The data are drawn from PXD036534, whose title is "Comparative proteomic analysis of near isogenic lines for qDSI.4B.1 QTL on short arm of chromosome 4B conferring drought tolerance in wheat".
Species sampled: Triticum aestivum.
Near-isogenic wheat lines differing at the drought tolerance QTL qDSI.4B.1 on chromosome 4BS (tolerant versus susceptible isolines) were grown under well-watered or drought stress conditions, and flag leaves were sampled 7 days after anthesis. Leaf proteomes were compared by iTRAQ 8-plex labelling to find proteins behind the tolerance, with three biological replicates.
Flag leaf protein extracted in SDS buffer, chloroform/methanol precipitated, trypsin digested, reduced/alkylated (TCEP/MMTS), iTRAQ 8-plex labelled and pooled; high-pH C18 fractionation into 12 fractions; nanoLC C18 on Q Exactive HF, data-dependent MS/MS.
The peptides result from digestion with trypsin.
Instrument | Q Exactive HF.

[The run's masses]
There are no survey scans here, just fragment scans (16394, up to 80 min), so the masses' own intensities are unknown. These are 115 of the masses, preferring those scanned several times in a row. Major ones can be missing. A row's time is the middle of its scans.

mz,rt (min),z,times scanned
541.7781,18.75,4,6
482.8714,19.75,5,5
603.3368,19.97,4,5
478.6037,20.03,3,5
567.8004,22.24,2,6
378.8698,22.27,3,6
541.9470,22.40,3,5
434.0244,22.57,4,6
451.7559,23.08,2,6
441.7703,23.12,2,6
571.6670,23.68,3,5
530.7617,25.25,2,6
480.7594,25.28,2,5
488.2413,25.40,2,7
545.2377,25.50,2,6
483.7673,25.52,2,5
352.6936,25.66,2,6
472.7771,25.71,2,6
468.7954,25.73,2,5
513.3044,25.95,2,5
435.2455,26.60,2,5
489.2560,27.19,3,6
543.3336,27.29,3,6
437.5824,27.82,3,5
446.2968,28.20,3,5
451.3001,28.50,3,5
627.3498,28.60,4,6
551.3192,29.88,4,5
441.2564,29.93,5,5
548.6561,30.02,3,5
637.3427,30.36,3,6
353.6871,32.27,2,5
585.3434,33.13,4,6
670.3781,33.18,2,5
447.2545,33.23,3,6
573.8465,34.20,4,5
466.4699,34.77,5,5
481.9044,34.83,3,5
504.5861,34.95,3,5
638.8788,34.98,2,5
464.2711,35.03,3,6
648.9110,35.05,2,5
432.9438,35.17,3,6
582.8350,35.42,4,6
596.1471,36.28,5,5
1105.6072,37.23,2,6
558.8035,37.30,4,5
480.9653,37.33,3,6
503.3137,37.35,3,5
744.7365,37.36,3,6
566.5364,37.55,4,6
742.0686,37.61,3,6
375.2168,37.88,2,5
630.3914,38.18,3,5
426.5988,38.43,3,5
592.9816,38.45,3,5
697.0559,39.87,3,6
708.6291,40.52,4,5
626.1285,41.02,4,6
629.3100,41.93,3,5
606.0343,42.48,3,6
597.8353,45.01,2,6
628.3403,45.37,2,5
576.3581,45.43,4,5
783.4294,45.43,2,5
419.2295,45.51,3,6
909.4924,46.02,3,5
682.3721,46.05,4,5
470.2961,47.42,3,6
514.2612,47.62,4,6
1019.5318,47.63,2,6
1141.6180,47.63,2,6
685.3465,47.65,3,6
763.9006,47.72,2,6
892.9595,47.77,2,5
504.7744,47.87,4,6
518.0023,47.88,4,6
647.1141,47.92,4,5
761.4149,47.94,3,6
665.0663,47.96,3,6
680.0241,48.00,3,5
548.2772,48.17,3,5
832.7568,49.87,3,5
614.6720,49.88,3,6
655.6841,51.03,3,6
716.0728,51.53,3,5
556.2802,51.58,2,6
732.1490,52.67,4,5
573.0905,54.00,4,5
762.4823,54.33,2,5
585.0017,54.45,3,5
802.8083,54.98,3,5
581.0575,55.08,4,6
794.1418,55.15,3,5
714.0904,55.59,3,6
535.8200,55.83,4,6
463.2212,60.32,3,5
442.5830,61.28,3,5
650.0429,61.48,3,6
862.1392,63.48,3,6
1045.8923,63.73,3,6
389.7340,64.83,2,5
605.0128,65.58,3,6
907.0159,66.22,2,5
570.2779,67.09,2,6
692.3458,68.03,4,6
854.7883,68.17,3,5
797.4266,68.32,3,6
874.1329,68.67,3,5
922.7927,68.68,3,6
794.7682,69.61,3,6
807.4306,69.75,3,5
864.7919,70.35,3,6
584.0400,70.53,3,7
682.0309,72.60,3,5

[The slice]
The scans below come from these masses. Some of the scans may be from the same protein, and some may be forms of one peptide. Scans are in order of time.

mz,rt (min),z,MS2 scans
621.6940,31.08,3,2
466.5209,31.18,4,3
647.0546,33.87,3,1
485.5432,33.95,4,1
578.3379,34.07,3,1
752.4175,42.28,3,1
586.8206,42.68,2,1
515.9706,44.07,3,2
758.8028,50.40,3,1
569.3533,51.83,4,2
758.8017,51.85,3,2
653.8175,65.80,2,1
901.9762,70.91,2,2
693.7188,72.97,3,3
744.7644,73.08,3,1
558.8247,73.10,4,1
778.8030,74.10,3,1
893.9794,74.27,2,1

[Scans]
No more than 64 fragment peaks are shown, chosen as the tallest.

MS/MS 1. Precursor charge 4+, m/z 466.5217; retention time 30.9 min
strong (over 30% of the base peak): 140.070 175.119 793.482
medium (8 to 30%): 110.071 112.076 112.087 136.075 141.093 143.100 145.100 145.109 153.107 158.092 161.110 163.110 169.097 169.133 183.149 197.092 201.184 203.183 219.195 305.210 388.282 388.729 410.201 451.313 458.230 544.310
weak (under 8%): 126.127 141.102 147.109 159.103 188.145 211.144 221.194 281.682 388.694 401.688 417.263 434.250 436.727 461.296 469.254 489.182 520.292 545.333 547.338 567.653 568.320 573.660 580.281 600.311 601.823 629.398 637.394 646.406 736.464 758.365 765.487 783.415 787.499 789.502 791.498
Proposed sequence: [iTRAQ8plex]-TRVDGK[iTRAQ8plex]EFFR
Est. probability: 90%
Source protein: At4g15545-like C-terminal domain-containing protein (LOC123132360, A0A3B5YZX3)
Marked peaks:
112.087,imm(R-NH3)
158.092,y1-NH3
175.119,y1
281.682,b2^2
305.210,whole tag
388.729,b4^2
469.254,y3
544.310,y6^2
545.333,b2-NH3
580.281,y4-H2O
601.823,y7^2

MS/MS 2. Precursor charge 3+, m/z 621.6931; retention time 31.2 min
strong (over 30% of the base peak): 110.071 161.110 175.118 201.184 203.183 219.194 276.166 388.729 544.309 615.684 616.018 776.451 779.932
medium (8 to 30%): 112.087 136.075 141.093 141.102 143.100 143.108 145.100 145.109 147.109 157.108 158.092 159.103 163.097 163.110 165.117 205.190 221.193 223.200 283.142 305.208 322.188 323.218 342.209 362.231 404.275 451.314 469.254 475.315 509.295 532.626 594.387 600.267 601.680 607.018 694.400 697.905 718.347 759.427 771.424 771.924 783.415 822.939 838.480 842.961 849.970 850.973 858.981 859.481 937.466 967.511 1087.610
Same neutral mass as scan 1, in a different charge state and at about the same time. Shared peaks include that scan's b4^2, y1, y3 and y6^2.
Proposed sequence: [iTRAQ8plex]-TRVDGK[iTRAQ8plex]EFFR
Est. probability: 90%
Source protein: At4g15545-like C-terminal domain-containing protein (LOC123132360, A0A3B5YZX3)
Marked peaks:
112.087,imm(R-NH3)
157.108,y1-H2O
158.092,y1-NH3
175.118,y1
305.208,whole tag
322.188,y2
388.729,b4^2
469.254,y3
544.309,y6^2
615.684,precursor-H2O^3
616.018,precursor-NH3^3
697.905,b7^2
759.427,b4-NH3
776.451,b4
1087.610,y6

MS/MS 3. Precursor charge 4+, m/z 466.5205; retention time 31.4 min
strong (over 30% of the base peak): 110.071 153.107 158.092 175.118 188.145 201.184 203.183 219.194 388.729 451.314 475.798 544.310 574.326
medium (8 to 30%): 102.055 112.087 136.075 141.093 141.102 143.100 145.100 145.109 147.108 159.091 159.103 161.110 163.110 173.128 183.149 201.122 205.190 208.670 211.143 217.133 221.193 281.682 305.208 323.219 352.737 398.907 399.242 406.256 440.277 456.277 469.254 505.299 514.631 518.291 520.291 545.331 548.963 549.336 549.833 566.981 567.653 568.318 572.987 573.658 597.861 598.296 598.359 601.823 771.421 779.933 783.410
Same neutral mass as scan 2, in a different charge state and at about the same time. Shared peaks include that scan's b4^2, y1, y3 and y6^2.
Proposed sequence: [iTRAQ8plex]-TRVDGK[iTRAQ8plex]EFFR
Est. probability: 99%
Source protein: At4g15545-like C-terminal domain-containing protein (LOC123132360, A0A3B5YZX3)
Marked peaks:
102.055,imm(E)
112.087,imm(R-NH3)
158.092,y1-NH3
175.118,y1
281.682,b2^2
305.208,whole tag
388.729,b4^2
406.256,b1
469.254,y3
514.631,b8^3
544.310,y6^2
545.331,b2-NH3
598.296,y4
601.823,y7^2

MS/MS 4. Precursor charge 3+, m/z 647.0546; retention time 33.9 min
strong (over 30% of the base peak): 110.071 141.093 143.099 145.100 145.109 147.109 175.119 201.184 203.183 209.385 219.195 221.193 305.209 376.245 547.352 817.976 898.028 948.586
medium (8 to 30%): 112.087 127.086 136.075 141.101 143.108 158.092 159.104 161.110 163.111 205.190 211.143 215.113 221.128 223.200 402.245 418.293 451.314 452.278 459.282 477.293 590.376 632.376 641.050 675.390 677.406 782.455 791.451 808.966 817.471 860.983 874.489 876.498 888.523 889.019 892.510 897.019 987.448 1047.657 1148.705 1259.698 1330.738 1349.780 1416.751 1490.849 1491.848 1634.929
Proposed sequence: [iTRAQ8plex]-ATLSNTVNK[iTRAQ8plex]LNR
Est. probability: 99%
Source protein: At4g15545-like C-terminal domain-containing protein (LOC123132360, A0A3B5YZX3)
Marked peaks:
112.087,imm(R-NH3)
158.092,y1-NH3
175.119,y1
305.209,whole tag
376.245,b1
402.245,y3
459.282,b2-H2O
477.293,b2
590.376,b3
641.050,precursor-H2O^3
675.390,y9^2
677.406,b4
782.455,y11^2
791.451,b5
874.489,b6-H2O
892.510,b6
948.586,y5
1047.657,y6
1148.705,y7
1349.780,y9

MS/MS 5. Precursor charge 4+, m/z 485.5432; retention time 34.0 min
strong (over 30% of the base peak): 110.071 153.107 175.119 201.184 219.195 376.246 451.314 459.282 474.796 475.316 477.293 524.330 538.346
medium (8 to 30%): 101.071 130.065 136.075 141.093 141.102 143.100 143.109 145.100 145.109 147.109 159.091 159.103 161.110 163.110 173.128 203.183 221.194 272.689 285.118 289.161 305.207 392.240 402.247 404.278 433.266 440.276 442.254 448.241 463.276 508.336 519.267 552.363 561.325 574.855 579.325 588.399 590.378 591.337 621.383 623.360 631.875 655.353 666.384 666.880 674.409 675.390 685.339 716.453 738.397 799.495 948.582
The same neutral mass as scan 4, in a different charge state and at about the same time. Recurring here: that scan's b1, b2, b3, y1, y3, y5 and y9^2.
Proposed sequence: [iTRAQ8plex]-ATLSNTVNK[iTRAQ8plex]LNR
Est. probability: 99%
Source protein: At4g15545-like C-terminal domain-containing protein (LOC123132360, A0A3B5YZX3)
Marked peaks:
175.119,y1
289.161,y2
376.246,b1
402.247,y3
459.282,b2-H2O
474.796,y5^2
477.293,b2
524.330,y6^2
574.855,y7^2
590.378,b3
623.360,y8-NH3^2
631.875,y8^2
666.384,y9-H2O^2
666.880,y9-NH3^2
675.390,y9^2
948.582,y5

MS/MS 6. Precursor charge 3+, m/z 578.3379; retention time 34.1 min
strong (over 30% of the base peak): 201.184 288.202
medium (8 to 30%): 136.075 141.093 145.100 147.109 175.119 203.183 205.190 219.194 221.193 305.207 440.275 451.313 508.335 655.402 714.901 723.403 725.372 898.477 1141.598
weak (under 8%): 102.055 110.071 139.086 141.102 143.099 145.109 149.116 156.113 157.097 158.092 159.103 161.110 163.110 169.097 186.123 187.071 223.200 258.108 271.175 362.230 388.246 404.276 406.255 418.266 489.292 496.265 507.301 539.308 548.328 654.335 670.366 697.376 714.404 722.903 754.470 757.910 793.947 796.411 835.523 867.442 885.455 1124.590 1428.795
Proposed sequence: [iTRAQ8plex]-TTYLDK[iTRAQ8plex]DLR
Est. probability: 99%
Source protein: Plastid lipid-associated protein/fibrillin conserved domain-containing protein (LOC123050348, A0A3B5Y0H8)
Marked peaks:
136.075,imm(Y)
158.092,y1-NH3
175.119,y1
271.175,y2-NH3
288.202,y2
406.255,b1
418.266,y4^2
489.292,b2-H2O
507.301,b2
670.366,b3
714.404,b7-H2O^2
723.403,b7^2
835.523,y4
898.477,b5

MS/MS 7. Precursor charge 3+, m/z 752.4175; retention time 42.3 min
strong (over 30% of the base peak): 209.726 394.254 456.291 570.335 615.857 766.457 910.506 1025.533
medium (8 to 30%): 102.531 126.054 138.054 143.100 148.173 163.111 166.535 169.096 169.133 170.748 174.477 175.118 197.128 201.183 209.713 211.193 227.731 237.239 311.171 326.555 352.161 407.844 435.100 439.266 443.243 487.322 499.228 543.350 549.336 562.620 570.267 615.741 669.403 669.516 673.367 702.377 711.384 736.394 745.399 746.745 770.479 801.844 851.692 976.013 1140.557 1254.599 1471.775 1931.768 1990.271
Proposed sequence: [iTRAQ8plex]-VRVQLTNDDGSPVNPAIR
Est. probability: 99%
Source protein: Signal recognition particle 19 kDa protein (LOC123160317, A0A3B6SFA3)
Marked peaks:
169.096,internal PA
169.133,internal PV-CO
175.118,y1
197.128,internal PV
311.171,internal PVN
394.254,b4^2
439.266,y4-NH3
456.291,y4
543.350,b2-NH3
549.336,b7-H2O^2
570.335,y5
615.857,b8^2
669.403,y6
673.367,b9^2
736.394,b11-H2O^2
745.399,b11^2
746.745,precursor-NH3^3
766.457,y7
770.479,b4-NH3
910.506,y9
976.013,b16-NH3^2
1025.533,y10
1140.557,y11
1254.599,y12
1471.775,b11-H2O

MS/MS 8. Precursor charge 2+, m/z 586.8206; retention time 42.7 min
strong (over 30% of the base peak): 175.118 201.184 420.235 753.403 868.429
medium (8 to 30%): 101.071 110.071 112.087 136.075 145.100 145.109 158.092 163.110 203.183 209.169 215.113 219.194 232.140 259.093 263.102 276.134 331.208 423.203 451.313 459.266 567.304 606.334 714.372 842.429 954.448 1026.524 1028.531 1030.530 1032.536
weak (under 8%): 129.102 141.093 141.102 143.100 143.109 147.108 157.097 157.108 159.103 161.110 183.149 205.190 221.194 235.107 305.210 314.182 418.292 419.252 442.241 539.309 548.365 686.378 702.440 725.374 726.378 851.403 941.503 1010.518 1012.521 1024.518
Proposed sequence: [iTRAQ8plex]-DFFQVGR
Est. probability: 99%
Source protein: Signal recognition particle 19 kDa protein (LOC123160317, A0A3B6SFA3)
Marked peaks:
101.071,imm(Q)
112.087,imm(R-NH3)
157.108,y1-H2O
158.092,y1-NH3
175.118,y1
215.113,y2-NH3
232.140,y2
305.210,whole tag
314.182,y3-NH3
331.208,y3
420.235,b1
423.203,internal FFQ
442.241,y4-NH3
459.266,y4
539.309,a2
567.304,b2
606.334,y5
686.378,a3
714.372,b3
753.403,y6
842.429,b4
941.503,b5

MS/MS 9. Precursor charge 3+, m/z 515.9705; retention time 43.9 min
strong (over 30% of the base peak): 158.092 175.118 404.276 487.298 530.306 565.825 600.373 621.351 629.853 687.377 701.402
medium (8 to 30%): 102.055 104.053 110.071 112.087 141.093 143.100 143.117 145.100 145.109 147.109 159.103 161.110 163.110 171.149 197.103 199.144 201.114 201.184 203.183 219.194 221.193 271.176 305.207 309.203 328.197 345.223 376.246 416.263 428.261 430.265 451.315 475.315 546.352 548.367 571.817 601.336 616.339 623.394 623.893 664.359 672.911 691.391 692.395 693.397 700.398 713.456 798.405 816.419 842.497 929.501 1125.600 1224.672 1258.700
Proposed sequence: [iTRAQ8plex]-VGRLEAEAAGLR
Est. probability: 99%
Source protein: At4g15545-like C-terminal domain-containing protein (LOC123132360, A0A3B5YZX3)
Marked peaks:
102.055,imm(E)
112.087,imm(R-NH3)
158.092,y1-NH3
175.118,y1
271.176,y2-NH3
309.203,b3^2
328.197,y3-NH3
345.223,y3
404.276,b1
416.263,y4
430.265,b5^2
487.298,y5
530.306,b7^2
565.825,b8^2
571.817,y11^2
600.373,b3-NH3
601.336,b9^2
616.339,y6
629.853,b10^2
687.377,y7
713.456,b4-NH3
798.405,y8-H2O
816.419,y8
842.497,b5-NH3
929.501,y9
1125.600,y11-NH3
1258.700,b10

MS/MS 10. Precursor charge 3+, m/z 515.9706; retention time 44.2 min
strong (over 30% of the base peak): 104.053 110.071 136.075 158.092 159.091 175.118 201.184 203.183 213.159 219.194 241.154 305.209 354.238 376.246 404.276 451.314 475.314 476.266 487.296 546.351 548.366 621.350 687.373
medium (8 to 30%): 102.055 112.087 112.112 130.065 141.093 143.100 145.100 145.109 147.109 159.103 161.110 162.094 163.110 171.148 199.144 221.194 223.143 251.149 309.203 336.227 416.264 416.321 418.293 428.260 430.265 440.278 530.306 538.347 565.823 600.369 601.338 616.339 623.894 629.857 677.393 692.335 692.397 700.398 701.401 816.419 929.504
Same precursor as scan 9 and at about the same time. Recurring here: that scan's b10^2, y1, y4, y5, y6, y7, y8 and y9.
Proposed sequence: [iTRAQ8plex]-VGRLEAEAAGLR
Est. probability: 99%
Source protein: At4g15545-like C-terminal domain-containing protein (LOC123132360, A0A3B5YZX3)
Marked peaks:
102.055,imm(E)
112.087,imm(R-NH3)
158.092,y1-NH3
175.118,y1
305.209,whole tag
309.203,b3^2
404.276,b1
416.264,y4
430.265,b5^2
487.296,y5
530.306,b7^2
565.823,b8^2
600.369,b3-NH3
601.338,b9^2
616.339,y6
621.350,b10-NH3^2
629.857,b10^2
677.393,b11-H2O^2
687.373,y7
816.419,y8
929.504,y9

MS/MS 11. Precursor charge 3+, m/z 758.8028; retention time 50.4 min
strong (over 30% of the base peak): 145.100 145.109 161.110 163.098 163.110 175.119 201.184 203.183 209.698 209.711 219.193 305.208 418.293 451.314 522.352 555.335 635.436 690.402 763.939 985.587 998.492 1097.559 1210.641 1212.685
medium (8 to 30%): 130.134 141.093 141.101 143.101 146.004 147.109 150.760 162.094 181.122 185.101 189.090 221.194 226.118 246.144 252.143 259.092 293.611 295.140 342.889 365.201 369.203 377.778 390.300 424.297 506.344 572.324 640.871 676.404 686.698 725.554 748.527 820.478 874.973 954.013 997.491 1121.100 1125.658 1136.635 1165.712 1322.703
Proposed sequence: [iTRAQ8plex]-ISK[iTRAQ8plex]GDGGGVFILAK[iTRAQ8plex]
Est. probability: 99%
Source protein: Plastid lipid-associated protein/fibrillin conserved domain-containing protein (LOC123050348, A0A3B5Y0H8)
Marked peaks:
305.208,whole tag
390.300,a1
418.293,b1
451.314,y1
522.352,y2
555.335,b5^2
635.436,y3
640.871,b8^2
690.402,b9^2
748.527,y4
763.939,b10^2
820.478,b11^2
1165.712,y9

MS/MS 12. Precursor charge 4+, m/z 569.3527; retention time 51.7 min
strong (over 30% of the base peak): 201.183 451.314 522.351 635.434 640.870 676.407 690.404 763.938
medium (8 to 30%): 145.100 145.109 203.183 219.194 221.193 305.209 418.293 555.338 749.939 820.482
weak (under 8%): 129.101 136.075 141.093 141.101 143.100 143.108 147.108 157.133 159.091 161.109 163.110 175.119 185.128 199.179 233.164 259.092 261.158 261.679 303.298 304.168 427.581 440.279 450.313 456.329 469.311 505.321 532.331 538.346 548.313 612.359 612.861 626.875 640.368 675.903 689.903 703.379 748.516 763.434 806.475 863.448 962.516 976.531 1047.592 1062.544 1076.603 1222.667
The same neutral mass as scan 11, at another charge. Shared peaks include that scan's b8^2, b9^2, b10^2, b11^2, y1, y2, y3 and y4.
Proposed sequence: [iTRAQ8plex]-ISK[iTRAQ8plex]GDGGGVFILAK[iTRAQ8plex]
Est. probability: 99%
Source protein: Plastid lipid-associated protein/fibrillin conserved domain-containing protein (LOC123050348, A0A3B5Y0H8)
Marked peaks:
157.133,internal LA-CO
185.128,internal LA
233.164,internal FI-CO
261.158,internal FI
261.679,y2^2
305.209,whole tag
418.293,b1
451.314,y1
469.311,b3^2
505.321,b2
522.351,y2
555.338,b5^2
612.359,b7^2
612.861,b7^2 M+1
635.434,y3
640.870,b8^2
690.404,b9^2
748.516,y4
763.938,b10^2
820.482,b11^2

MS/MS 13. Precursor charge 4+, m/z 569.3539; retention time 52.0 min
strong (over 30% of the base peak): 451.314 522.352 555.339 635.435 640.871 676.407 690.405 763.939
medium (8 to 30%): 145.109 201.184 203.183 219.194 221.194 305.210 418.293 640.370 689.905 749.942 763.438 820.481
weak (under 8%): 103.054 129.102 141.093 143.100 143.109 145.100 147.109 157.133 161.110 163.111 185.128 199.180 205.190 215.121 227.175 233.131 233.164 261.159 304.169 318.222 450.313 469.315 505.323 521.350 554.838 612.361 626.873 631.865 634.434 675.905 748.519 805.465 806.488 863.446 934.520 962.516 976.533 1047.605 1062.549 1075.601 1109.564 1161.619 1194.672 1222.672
Same neutral mass as scan 11, in a different charge state, but 2 min later. Recurring here: scan 11's b8^2, b9^2, b10^2, b11^2, y1, y2, y3 and y4.
Proposed sequence: [iTRAQ8plex]-ISK[iTRAQ8plex]GDGGGVFILAK[iTRAQ8plex]
Est. probability: 99%
Source protein: Plastid lipid-associated protein/fibrillin conserved domain-containing protein (LOC123050348, A0A3B5Y0H8)
Marked peaks:
157.133,internal LA-CO
185.128,internal LA
199.180,internal IL-CO
227.175,internal IL
233.164,internal FI-CO
261.159,internal FI
305.210,whole tag
318.222,y3^2
418.293,b1
451.314,y1
469.315,b3^2
505.323,b2
522.352,y2
555.339,b5^2
612.361,b7^2
631.865,b8-H2O^2
635.435,y3
640.871,b8^2
690.405,b9^2
748.519,y4
763.939,b10^2
820.481,b11^2

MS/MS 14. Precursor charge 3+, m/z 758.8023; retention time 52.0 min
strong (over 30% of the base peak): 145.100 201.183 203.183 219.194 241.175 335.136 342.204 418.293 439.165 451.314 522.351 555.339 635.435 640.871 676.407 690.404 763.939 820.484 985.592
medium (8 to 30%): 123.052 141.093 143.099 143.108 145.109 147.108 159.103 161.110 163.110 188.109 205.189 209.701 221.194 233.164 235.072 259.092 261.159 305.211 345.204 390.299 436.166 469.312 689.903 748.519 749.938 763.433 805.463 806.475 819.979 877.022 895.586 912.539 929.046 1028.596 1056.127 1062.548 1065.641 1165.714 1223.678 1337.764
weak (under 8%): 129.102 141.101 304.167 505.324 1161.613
Same neutral mass as scan 13, at another charge and at about the same time. Recurring here: scan 13's b8^2, b9^2, b10^2, b11^2, y1, y2, y3 and y4.
Proposed sequence: [iTRAQ8plex]-ISK[iTRAQ8plex]GDGGGVFILAK[iTRAQ8plex]
Est. probability: 99%
Source protein: Plastid lipid-associated protein/fibrillin conserved domain-containing protein (LOC123050348, A0A3B5Y0H8)
Marked peaks:
233.164,internal FI-CO
261.159,internal FI
305.211,whole tag
390.299,a1
418.293,b1
451.314,y1
469.312,b3^2
505.324,b2
522.351,y2
555.339,b5^2
635.435,y3
640.871,b8^2
690.404,b9^2
748.519,y4
763.939,b10^2
820.484,b11^2
877.022,b12^2
895.586,y5
912.539,b13^2
929.046,y13^2
1165.714,y9
1337.764,y11

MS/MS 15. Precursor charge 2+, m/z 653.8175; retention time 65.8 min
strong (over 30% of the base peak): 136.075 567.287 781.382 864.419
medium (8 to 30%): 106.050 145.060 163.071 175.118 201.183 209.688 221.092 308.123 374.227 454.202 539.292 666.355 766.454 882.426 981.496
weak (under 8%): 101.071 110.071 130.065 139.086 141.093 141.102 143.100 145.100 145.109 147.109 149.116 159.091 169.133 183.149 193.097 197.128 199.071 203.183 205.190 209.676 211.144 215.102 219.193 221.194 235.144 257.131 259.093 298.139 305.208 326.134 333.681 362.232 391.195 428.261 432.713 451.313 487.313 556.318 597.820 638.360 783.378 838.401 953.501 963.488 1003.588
Proposed sequence: [iTRAQ8plex]-C[Methylthio]LVDTVYGS
Est. probability: 99%
Source protein: Plastid lipid-associated protein/fibrillin conserved domain-containing protein (LOC123050348, A0A3B5Y0H8)
Marked peaks:
106.050,y1
136.075,imm(Y)
145.060,y2-H2O
163.071,y2
193.097,internal YG-CO
215.102,internal VD
221.092,internal YG
305.208,whole tag
308.123,y3-H2O
326.134,y3
454.202,b1
539.292,a2
567.287,b2
638.360,a3
666.355,b3
781.382,b4
864.419,b5-H2O
882.426,b5
953.501,a6
963.488,b6-H2O
981.496,b6

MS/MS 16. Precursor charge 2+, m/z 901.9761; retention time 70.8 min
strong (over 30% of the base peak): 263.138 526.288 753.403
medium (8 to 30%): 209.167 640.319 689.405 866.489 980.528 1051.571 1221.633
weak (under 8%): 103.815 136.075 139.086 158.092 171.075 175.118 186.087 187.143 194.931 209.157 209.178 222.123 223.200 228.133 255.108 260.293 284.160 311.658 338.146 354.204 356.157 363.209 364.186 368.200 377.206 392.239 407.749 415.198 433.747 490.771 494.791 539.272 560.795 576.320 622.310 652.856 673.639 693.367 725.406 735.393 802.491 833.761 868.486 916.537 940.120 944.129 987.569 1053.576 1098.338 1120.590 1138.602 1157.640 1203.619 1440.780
Proposed sequence: [iTRAQ8plex]-SM[Oxidation]TIINASTISTPF
Est. probability: 99%
Source protein: Plastid lipid-associated protein/fibrillin conserved domain-containing protein (LOC123050348, A0A3B5Y0H8)
Marked peaks:
158.092,internal NA-CO
186.087,internal NA
228.133,internal IN
263.138,y2
364.186,y3
392.239,b1
539.272,b2
576.320,b3-CH4SO
622.310,b3-H2O
640.319,b3
689.405,b4-CH4SO
725.406,a4
735.393,b4-H2O
753.403,b4
802.491,b5-CH4SO
866.489,b5
916.537,b6-CH4SO
980.528,b6
987.569,b7-CH4SO
1051.571,b7
1120.590,b8-H2O
1138.602,b8
1221.633,b9-H2O

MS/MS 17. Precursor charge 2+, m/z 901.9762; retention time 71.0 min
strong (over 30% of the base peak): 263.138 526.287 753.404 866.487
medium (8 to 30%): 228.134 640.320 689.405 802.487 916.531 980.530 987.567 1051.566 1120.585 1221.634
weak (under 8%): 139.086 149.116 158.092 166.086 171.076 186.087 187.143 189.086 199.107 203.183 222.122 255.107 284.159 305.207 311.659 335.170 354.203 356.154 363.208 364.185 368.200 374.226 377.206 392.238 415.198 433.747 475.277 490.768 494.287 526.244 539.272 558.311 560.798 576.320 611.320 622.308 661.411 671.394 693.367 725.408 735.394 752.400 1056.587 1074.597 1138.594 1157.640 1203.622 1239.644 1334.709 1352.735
The same precursor as scan 16 and at about the same time. The peaks in common include that scan's b3, b4, b5, b6, b7, b8, y2 and y3.
Proposed sequence: [iTRAQ8plex]-SM[Oxidation]TIINASTISTPF
Est. probability: 99%
Source protein: Plastid lipid-associated protein/fibrillin conserved domain-containing protein (LOC123050348, A0A3B5Y0H8)
Marked peaks:
158.092,internal NA-CO
166.086,y1
171.076,internal ST-H2O
186.087,internal NA
189.086,internal ST
199.107,internal TP
228.134,internal IN
263.138,y2
305.207,whole tag
364.185,y3
392.238,b1
475.277,b2-CH4SO
539.272,b2
576.320,b3-CH4SO
622.308,b3-H2O
640.320,b3
689.405,b4-CH4SO
725.408,a4
735.394,b4-H2O
753.404,b4
802.487,b5-CH4SO
866.487,b5
916.531,b6-CH4SO
980.530,b6
987.567,b7-CH4SO
1051.566,b7
1074.597,b8-CH4SO
1120.585,b8-H2O
1138.594,b8
1221.634,b9-H2O
1239.644,b9
1334.709,b10-H2O
1352.735,b10

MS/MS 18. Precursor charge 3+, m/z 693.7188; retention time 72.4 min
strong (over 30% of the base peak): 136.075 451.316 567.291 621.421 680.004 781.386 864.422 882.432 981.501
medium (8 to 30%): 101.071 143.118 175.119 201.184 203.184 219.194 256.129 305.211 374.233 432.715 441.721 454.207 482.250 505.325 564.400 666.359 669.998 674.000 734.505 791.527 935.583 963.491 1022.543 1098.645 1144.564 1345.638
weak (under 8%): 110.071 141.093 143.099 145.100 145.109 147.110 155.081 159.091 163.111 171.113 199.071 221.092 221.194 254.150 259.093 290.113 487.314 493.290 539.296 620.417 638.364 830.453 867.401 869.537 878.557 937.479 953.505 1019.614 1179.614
Relative to scan 15, this peptide measures about 772.51 Da heavier. The peaks in common include that scan's b1, b2, b3, b4, b5 and b6. Moved by the same mass: scan 15's y1 to 878.557 (y6 here), y2 to 935.583 (y7 here), y3 to 1098.645 (y8 here).
Proposed sequence: [iTRAQ8plex]-C[Methylthio]LVDTVYGSGLGLK[iTRAQ8plex]
Est. probability: 99%
Source protein: Plastid lipid-associated protein/fibrillin conserved domain-containing protein (LOC123050348, A0A3B5Y0H8)
Marked peaks:
136.075,imm(Y)
143.118,internal GL-CO
171.113,internal GL
221.092,internal YG
305.211,whole tag
451.316,y1
454.207,b1
539.296,a2
564.400,y2
567.291,b2
621.421,y3
638.364,a3
666.359,b3
734.505,y4
781.386,b4
791.527,y5
864.422,b5-H2O
878.557,y6
882.432,b5
935.583,y7
953.505,a6
963.491,b6-H2O
981.501,b6
1098.645,y8
1144.564,b7
1345.638,b10

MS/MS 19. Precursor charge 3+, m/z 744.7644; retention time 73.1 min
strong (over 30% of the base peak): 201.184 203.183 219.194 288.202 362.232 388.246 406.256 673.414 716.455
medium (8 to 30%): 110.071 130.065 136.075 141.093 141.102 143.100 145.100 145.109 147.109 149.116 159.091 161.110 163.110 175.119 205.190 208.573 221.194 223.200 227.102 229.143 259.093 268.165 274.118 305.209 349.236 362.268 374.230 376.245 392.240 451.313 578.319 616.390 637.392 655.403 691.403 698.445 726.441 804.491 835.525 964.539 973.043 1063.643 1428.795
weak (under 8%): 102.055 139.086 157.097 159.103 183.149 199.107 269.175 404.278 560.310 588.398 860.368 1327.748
Against scan 6, the neutral mass is about 499.28 Da heavier. Recurring here: scan 6's y1, y2 and y4. Moved by the same mass, divided by the ion's charge: scan 6's b7^2 to 973.043 (b11^2 here).
Proposed sequence: [iTRAQ8plex]-SWLLTTYLDK[iTRAQ8plex]DLR
Est. probability: 99%
Source protein: Plastid lipid-associated protein/fibrillin conserved domain-containing protein (LOC123050348, A0A3B5Y0H8)
Marked peaks:
136.075,imm(Y)
159.091,imm(W)
175.119,y1
288.202,y2
392.240,b1
560.310,b2-H2O
578.319,b2
691.403,b3
804.491,b4
835.525,y4
964.539,b11-NH3^2
973.043,b11^2
1063.643,y6
1327.748,y8
1428.795,y9

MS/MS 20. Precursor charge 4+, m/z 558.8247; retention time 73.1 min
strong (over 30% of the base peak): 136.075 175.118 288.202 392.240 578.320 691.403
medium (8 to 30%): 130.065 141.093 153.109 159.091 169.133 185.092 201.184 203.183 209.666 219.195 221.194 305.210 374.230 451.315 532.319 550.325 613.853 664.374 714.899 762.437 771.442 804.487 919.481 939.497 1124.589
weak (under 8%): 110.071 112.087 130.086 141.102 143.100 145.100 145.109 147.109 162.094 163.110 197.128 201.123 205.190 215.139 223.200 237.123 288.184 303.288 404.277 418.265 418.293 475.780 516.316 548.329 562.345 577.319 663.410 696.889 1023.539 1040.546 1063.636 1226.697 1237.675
The same neutral mass as scan 19, at another charge and at about the same time. Shared peaks include that scan's b1, b2, b3, b4, y1, y2 and y6.
Proposed sequence: [iTRAQ8plex]-SWLLTTYLDK[iTRAQ8plex]DLR
Est. probability: 99%
Source protein: Plastid lipid-associated protein/fibrillin conserved domain-containing protein (LOC123050348, A0A3B5Y0H8)
Marked peaks:
112.087,imm(R-NH3)
136.075,imm(Y)
159.091,imm(W)
175.118,y1
197.128,internal LT-H2O
215.139,internal LT
288.202,y2
305.210,whole tag
392.240,b1
418.265,y4^2
475.780,y5^2
532.319,y6^2
548.329,internal DK[iTRAQ8plex]
550.325,a2
578.320,b2
613.853,y7^2
663.410,a3
664.374,y8^2
691.403,b3
714.899,y9^2
762.437,y10-H2O^2
771.442,y10^2
804.487,b4
1063.636,y6
1226.697,y7

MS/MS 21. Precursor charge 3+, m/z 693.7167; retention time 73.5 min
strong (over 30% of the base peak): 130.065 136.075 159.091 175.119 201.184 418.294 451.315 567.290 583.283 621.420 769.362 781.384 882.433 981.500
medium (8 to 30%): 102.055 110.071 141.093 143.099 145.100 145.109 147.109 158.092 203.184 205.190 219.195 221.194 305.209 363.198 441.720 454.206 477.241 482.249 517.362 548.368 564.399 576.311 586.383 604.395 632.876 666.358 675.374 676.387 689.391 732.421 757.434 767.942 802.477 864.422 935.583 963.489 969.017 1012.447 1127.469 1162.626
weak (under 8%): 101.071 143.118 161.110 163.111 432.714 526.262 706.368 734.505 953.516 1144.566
Same precursor as scan 18. The peaks in common include that scan's b5, b6, b7, y1, y2, y3, y4 and y7.
Proposed sequence: [iTRAQ8plex]-C[Methylthio]LVDTVYGSGLGLK[iTRAQ8plex]
Est. probability: 99%
Source protein: Plastid lipid-associated protein/fibrillin conserved domain-containing protein (LOC123050348, A0A3B5Y0H8)
Marked peaks:
136.075,imm(Y)
305.209,whole tag
451.315,y1
454.206,b1
564.399,y2
567.290,b2
604.395,y3-NH3
621.420,y3
666.358,b3
734.505,y4
781.384,b4
864.422,b5-H2O
882.433,b5
935.583,y7
963.489,b6-H2O
981.500,b6
1144.566,b7

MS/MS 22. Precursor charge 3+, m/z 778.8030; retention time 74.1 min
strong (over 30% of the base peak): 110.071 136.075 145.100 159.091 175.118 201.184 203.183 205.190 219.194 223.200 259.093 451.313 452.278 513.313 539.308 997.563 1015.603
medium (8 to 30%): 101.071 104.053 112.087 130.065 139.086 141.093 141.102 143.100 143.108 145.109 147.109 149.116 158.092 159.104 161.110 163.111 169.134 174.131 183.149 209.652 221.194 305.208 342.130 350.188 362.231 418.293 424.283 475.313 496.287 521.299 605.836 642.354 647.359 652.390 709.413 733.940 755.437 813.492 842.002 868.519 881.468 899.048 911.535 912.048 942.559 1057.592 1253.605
Proposed sequence: [iTRAQ8plex]-FSLGPVK[iTRAQ8plex]ELLEPLQR
Est. probability: 99%
Source protein: Plastid lipid-associated protein/fibrillin conserved domain-containing protein (LOC123050348, A0A3B5Y0H8)
Marked peaks:
101.071,imm(Q)
112.087,imm(R-NH3)
158.092,y1-NH3
175.118,y1
305.208,whole tag
424.283,a1
452.278,b1
496.287,y4-NH3
513.313,y4
521.299,b2-H2O
539.308,b2
642.354,y5
652.390,b3
709.413,b4
733.940,b8^2
755.437,y6
813.492,y11^2
842.002,y12^2
868.519,y7
911.535,b11^2
997.563,y8

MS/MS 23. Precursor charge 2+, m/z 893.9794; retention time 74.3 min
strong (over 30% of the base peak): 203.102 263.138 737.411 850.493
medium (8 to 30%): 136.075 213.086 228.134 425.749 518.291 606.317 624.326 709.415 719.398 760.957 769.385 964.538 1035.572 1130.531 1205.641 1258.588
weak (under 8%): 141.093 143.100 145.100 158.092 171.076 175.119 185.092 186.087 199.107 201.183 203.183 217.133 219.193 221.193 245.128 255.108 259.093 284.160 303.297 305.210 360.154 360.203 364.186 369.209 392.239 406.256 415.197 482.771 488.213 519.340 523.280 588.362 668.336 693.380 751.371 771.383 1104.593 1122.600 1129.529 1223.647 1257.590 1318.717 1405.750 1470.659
Against scan 16, this peptide measures about 15.99 Da lighter. Recurring here: scan 16's b1, y2 and y3. Shifted by that mass: scan 16's b2 to 523.280, b3 to 624.326, b4 to 737.411, b5 to 850.493, b6 to 964.538.
Proposed sequence: [iTRAQ8plex]-SMTIINASTISTPF
Est. probability: 99%
Source protein: Plastid lipid-associated protein/fibrillin conserved domain-containing protein (LOC123050348, A0A3B5Y0H8)
Marked peaks:
158.092,internal NA-CO
186.087,internal NA
199.107,internal TP
228.134,internal IN
245.128,y2-H2O
263.138,y2
305.210,whole tag
364.186,y3
392.239,b1
523.280,b2
606.317,b3-H2O
624.326,b3
709.415,a4
719.398,b4-H2O
737.411,b4
850.493,b5
964.538,b6
1035.572,b7
1104.593,b8-H2O
1122.600,b8
1205.641,b9-H2O
1223.647,b9
1318.717,b10-H2O
1405.750,b11-H2O

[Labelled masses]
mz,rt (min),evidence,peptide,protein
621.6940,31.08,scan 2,[iTRAQ8plex]-TRVDGK[iTRAQ8plex]EFFR,At4g15545-like C-terminal domain-containing protein (A0A3B5YZX3)
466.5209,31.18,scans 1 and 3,[iTRAQ8plex]-TRVDGK[iTRAQ8plex]EFFR,At4g15545-like C-terminal domain-containing protein (A0A3B5YZX3)
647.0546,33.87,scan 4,[iTRAQ8plex]-ATLSNTVNK[iTRAQ8plex]LNR,At4g15545-like C-terminal domain-containing protein (A0A3B5YZX3)
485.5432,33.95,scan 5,[iTRAQ8plex]-ATLSNTVNK[iTRAQ8plex]LNR,At4g15545-like C-terminal domain-containing protein (A0A3B5YZX3)
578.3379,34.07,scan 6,[iTRAQ8plex]-TTYLDK[iTRAQ8plex]DLR,Plastid lipid-associated protein/fibrillin conserved domain-containing protein (A0A3B5Y0H8)
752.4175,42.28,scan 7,[iTRAQ8plex]-VRVQLTNDDGSPVNPAIR,Signal recognition particle 19 kDa protein (A0A3B6SFA3)
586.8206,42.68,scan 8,[iTRAQ8plex]-DFFQVGR,Signal recognition particle 19 kDa protein (A0A3B6SFA3)
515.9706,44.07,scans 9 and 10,[iTRAQ8plex]-VGRLEAEAAGLR,At4g15545-like C-terminal domain-containing protein (A0A3B5YZX3)
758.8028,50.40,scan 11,[iTRAQ8plex]-ISK[iTRAQ8plex]GDGGGVFILAK[iTRAQ8plex],Plastid lipid-associated protein/fibrillin conserved domain-containing protein (A0A3B5Y0H8)
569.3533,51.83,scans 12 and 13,[iTRAQ8plex]-ISK[iTRAQ8plex]GDGGGVFILAK[iTRAQ8plex],Plastid lipid-associated protein/fibrillin conserved domain-containing protein (A0A3B5Y0H8)
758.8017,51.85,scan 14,[iTRAQ8plex]-ISK[iTRAQ8plex]GDGGGVFILAK[iTRAQ8plex],Plastid lipid-associated protein/fibrillin conserved domain-containing protein (A0A3B5Y0H8)
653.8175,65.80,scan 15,[iTRAQ8plex]-C[Methylthio]LVDTVYGS,Plastid lipid-associated protein/fibrillin conserved domain-containing protein (A0A3B5Y0H8)
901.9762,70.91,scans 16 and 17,[iTRAQ8plex]-SM[Oxidation]TIINASTISTPF,Plastid lipid-associated protein/fibrillin conserved domain-containing protein (A0A3B5Y0H8)
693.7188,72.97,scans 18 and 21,[iTRAQ8plex]-C[Methylthio]LVDTVYGSGLGLK[iTRAQ8plex],Plastid lipid-associated protein/fibrillin conserved domain-containing protein (A0A3B5Y0H8)
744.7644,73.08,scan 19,[iTRAQ8plex]-SWLLTTYLDK[iTRAQ8plex]DLR,Plastid lipid-associated protein/fibrillin conserved domain-containing protein (A0A3B5Y0H8)
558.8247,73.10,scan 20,[iTRAQ8plex]-SWLLTTYLDK[iTRAQ8plex]DLR,Plastid lipid-associated protein/fibrillin conserved domain-containing protein (A0A3B5Y0H8)
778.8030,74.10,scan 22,[iTRAQ8plex]-FSLGPVK[iTRAQ8plex]ELLEPLQR,Plastid lipid-associated protein/fibrillin conserved domain-containing protein (A0A3B5Y0H8)
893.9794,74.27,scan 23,[iTRAQ8plex]-SMTIINASTISTPF,Plastid lipid-associated protein/fibrillin conserved domain-containing protein (A0A3B5Y0H8)

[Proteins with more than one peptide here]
- Scans 1, 2, 3, 4, 5, 9 and 10: 3 peptides of At4g15545-like C-terminal domain-containing protein (LOC123132360, A0A3B5YZX3). These scans cover residues 50-61, 107-118 and 268-277 of its 336 residues.
- Scans 6, 11, 12, 13, 14, 15, 16, 17, 18, 19, 20, 21, 22 and 23: 7 peptides of Plastid lipid-associated protein/fibrillin conserved domain-containing protein (LOC123050348, A0A3B5Y0H8). These scans cover residues 140-153, 223-236, 286-300 and 327-353 of its 360 residues.
- Scans 7 and 8: 2 peptides of Signal recognition particle 19 kDa protein (LOC123160317, A0A3B6SFA3). These scans cover residues 75-99 of its 141 residues.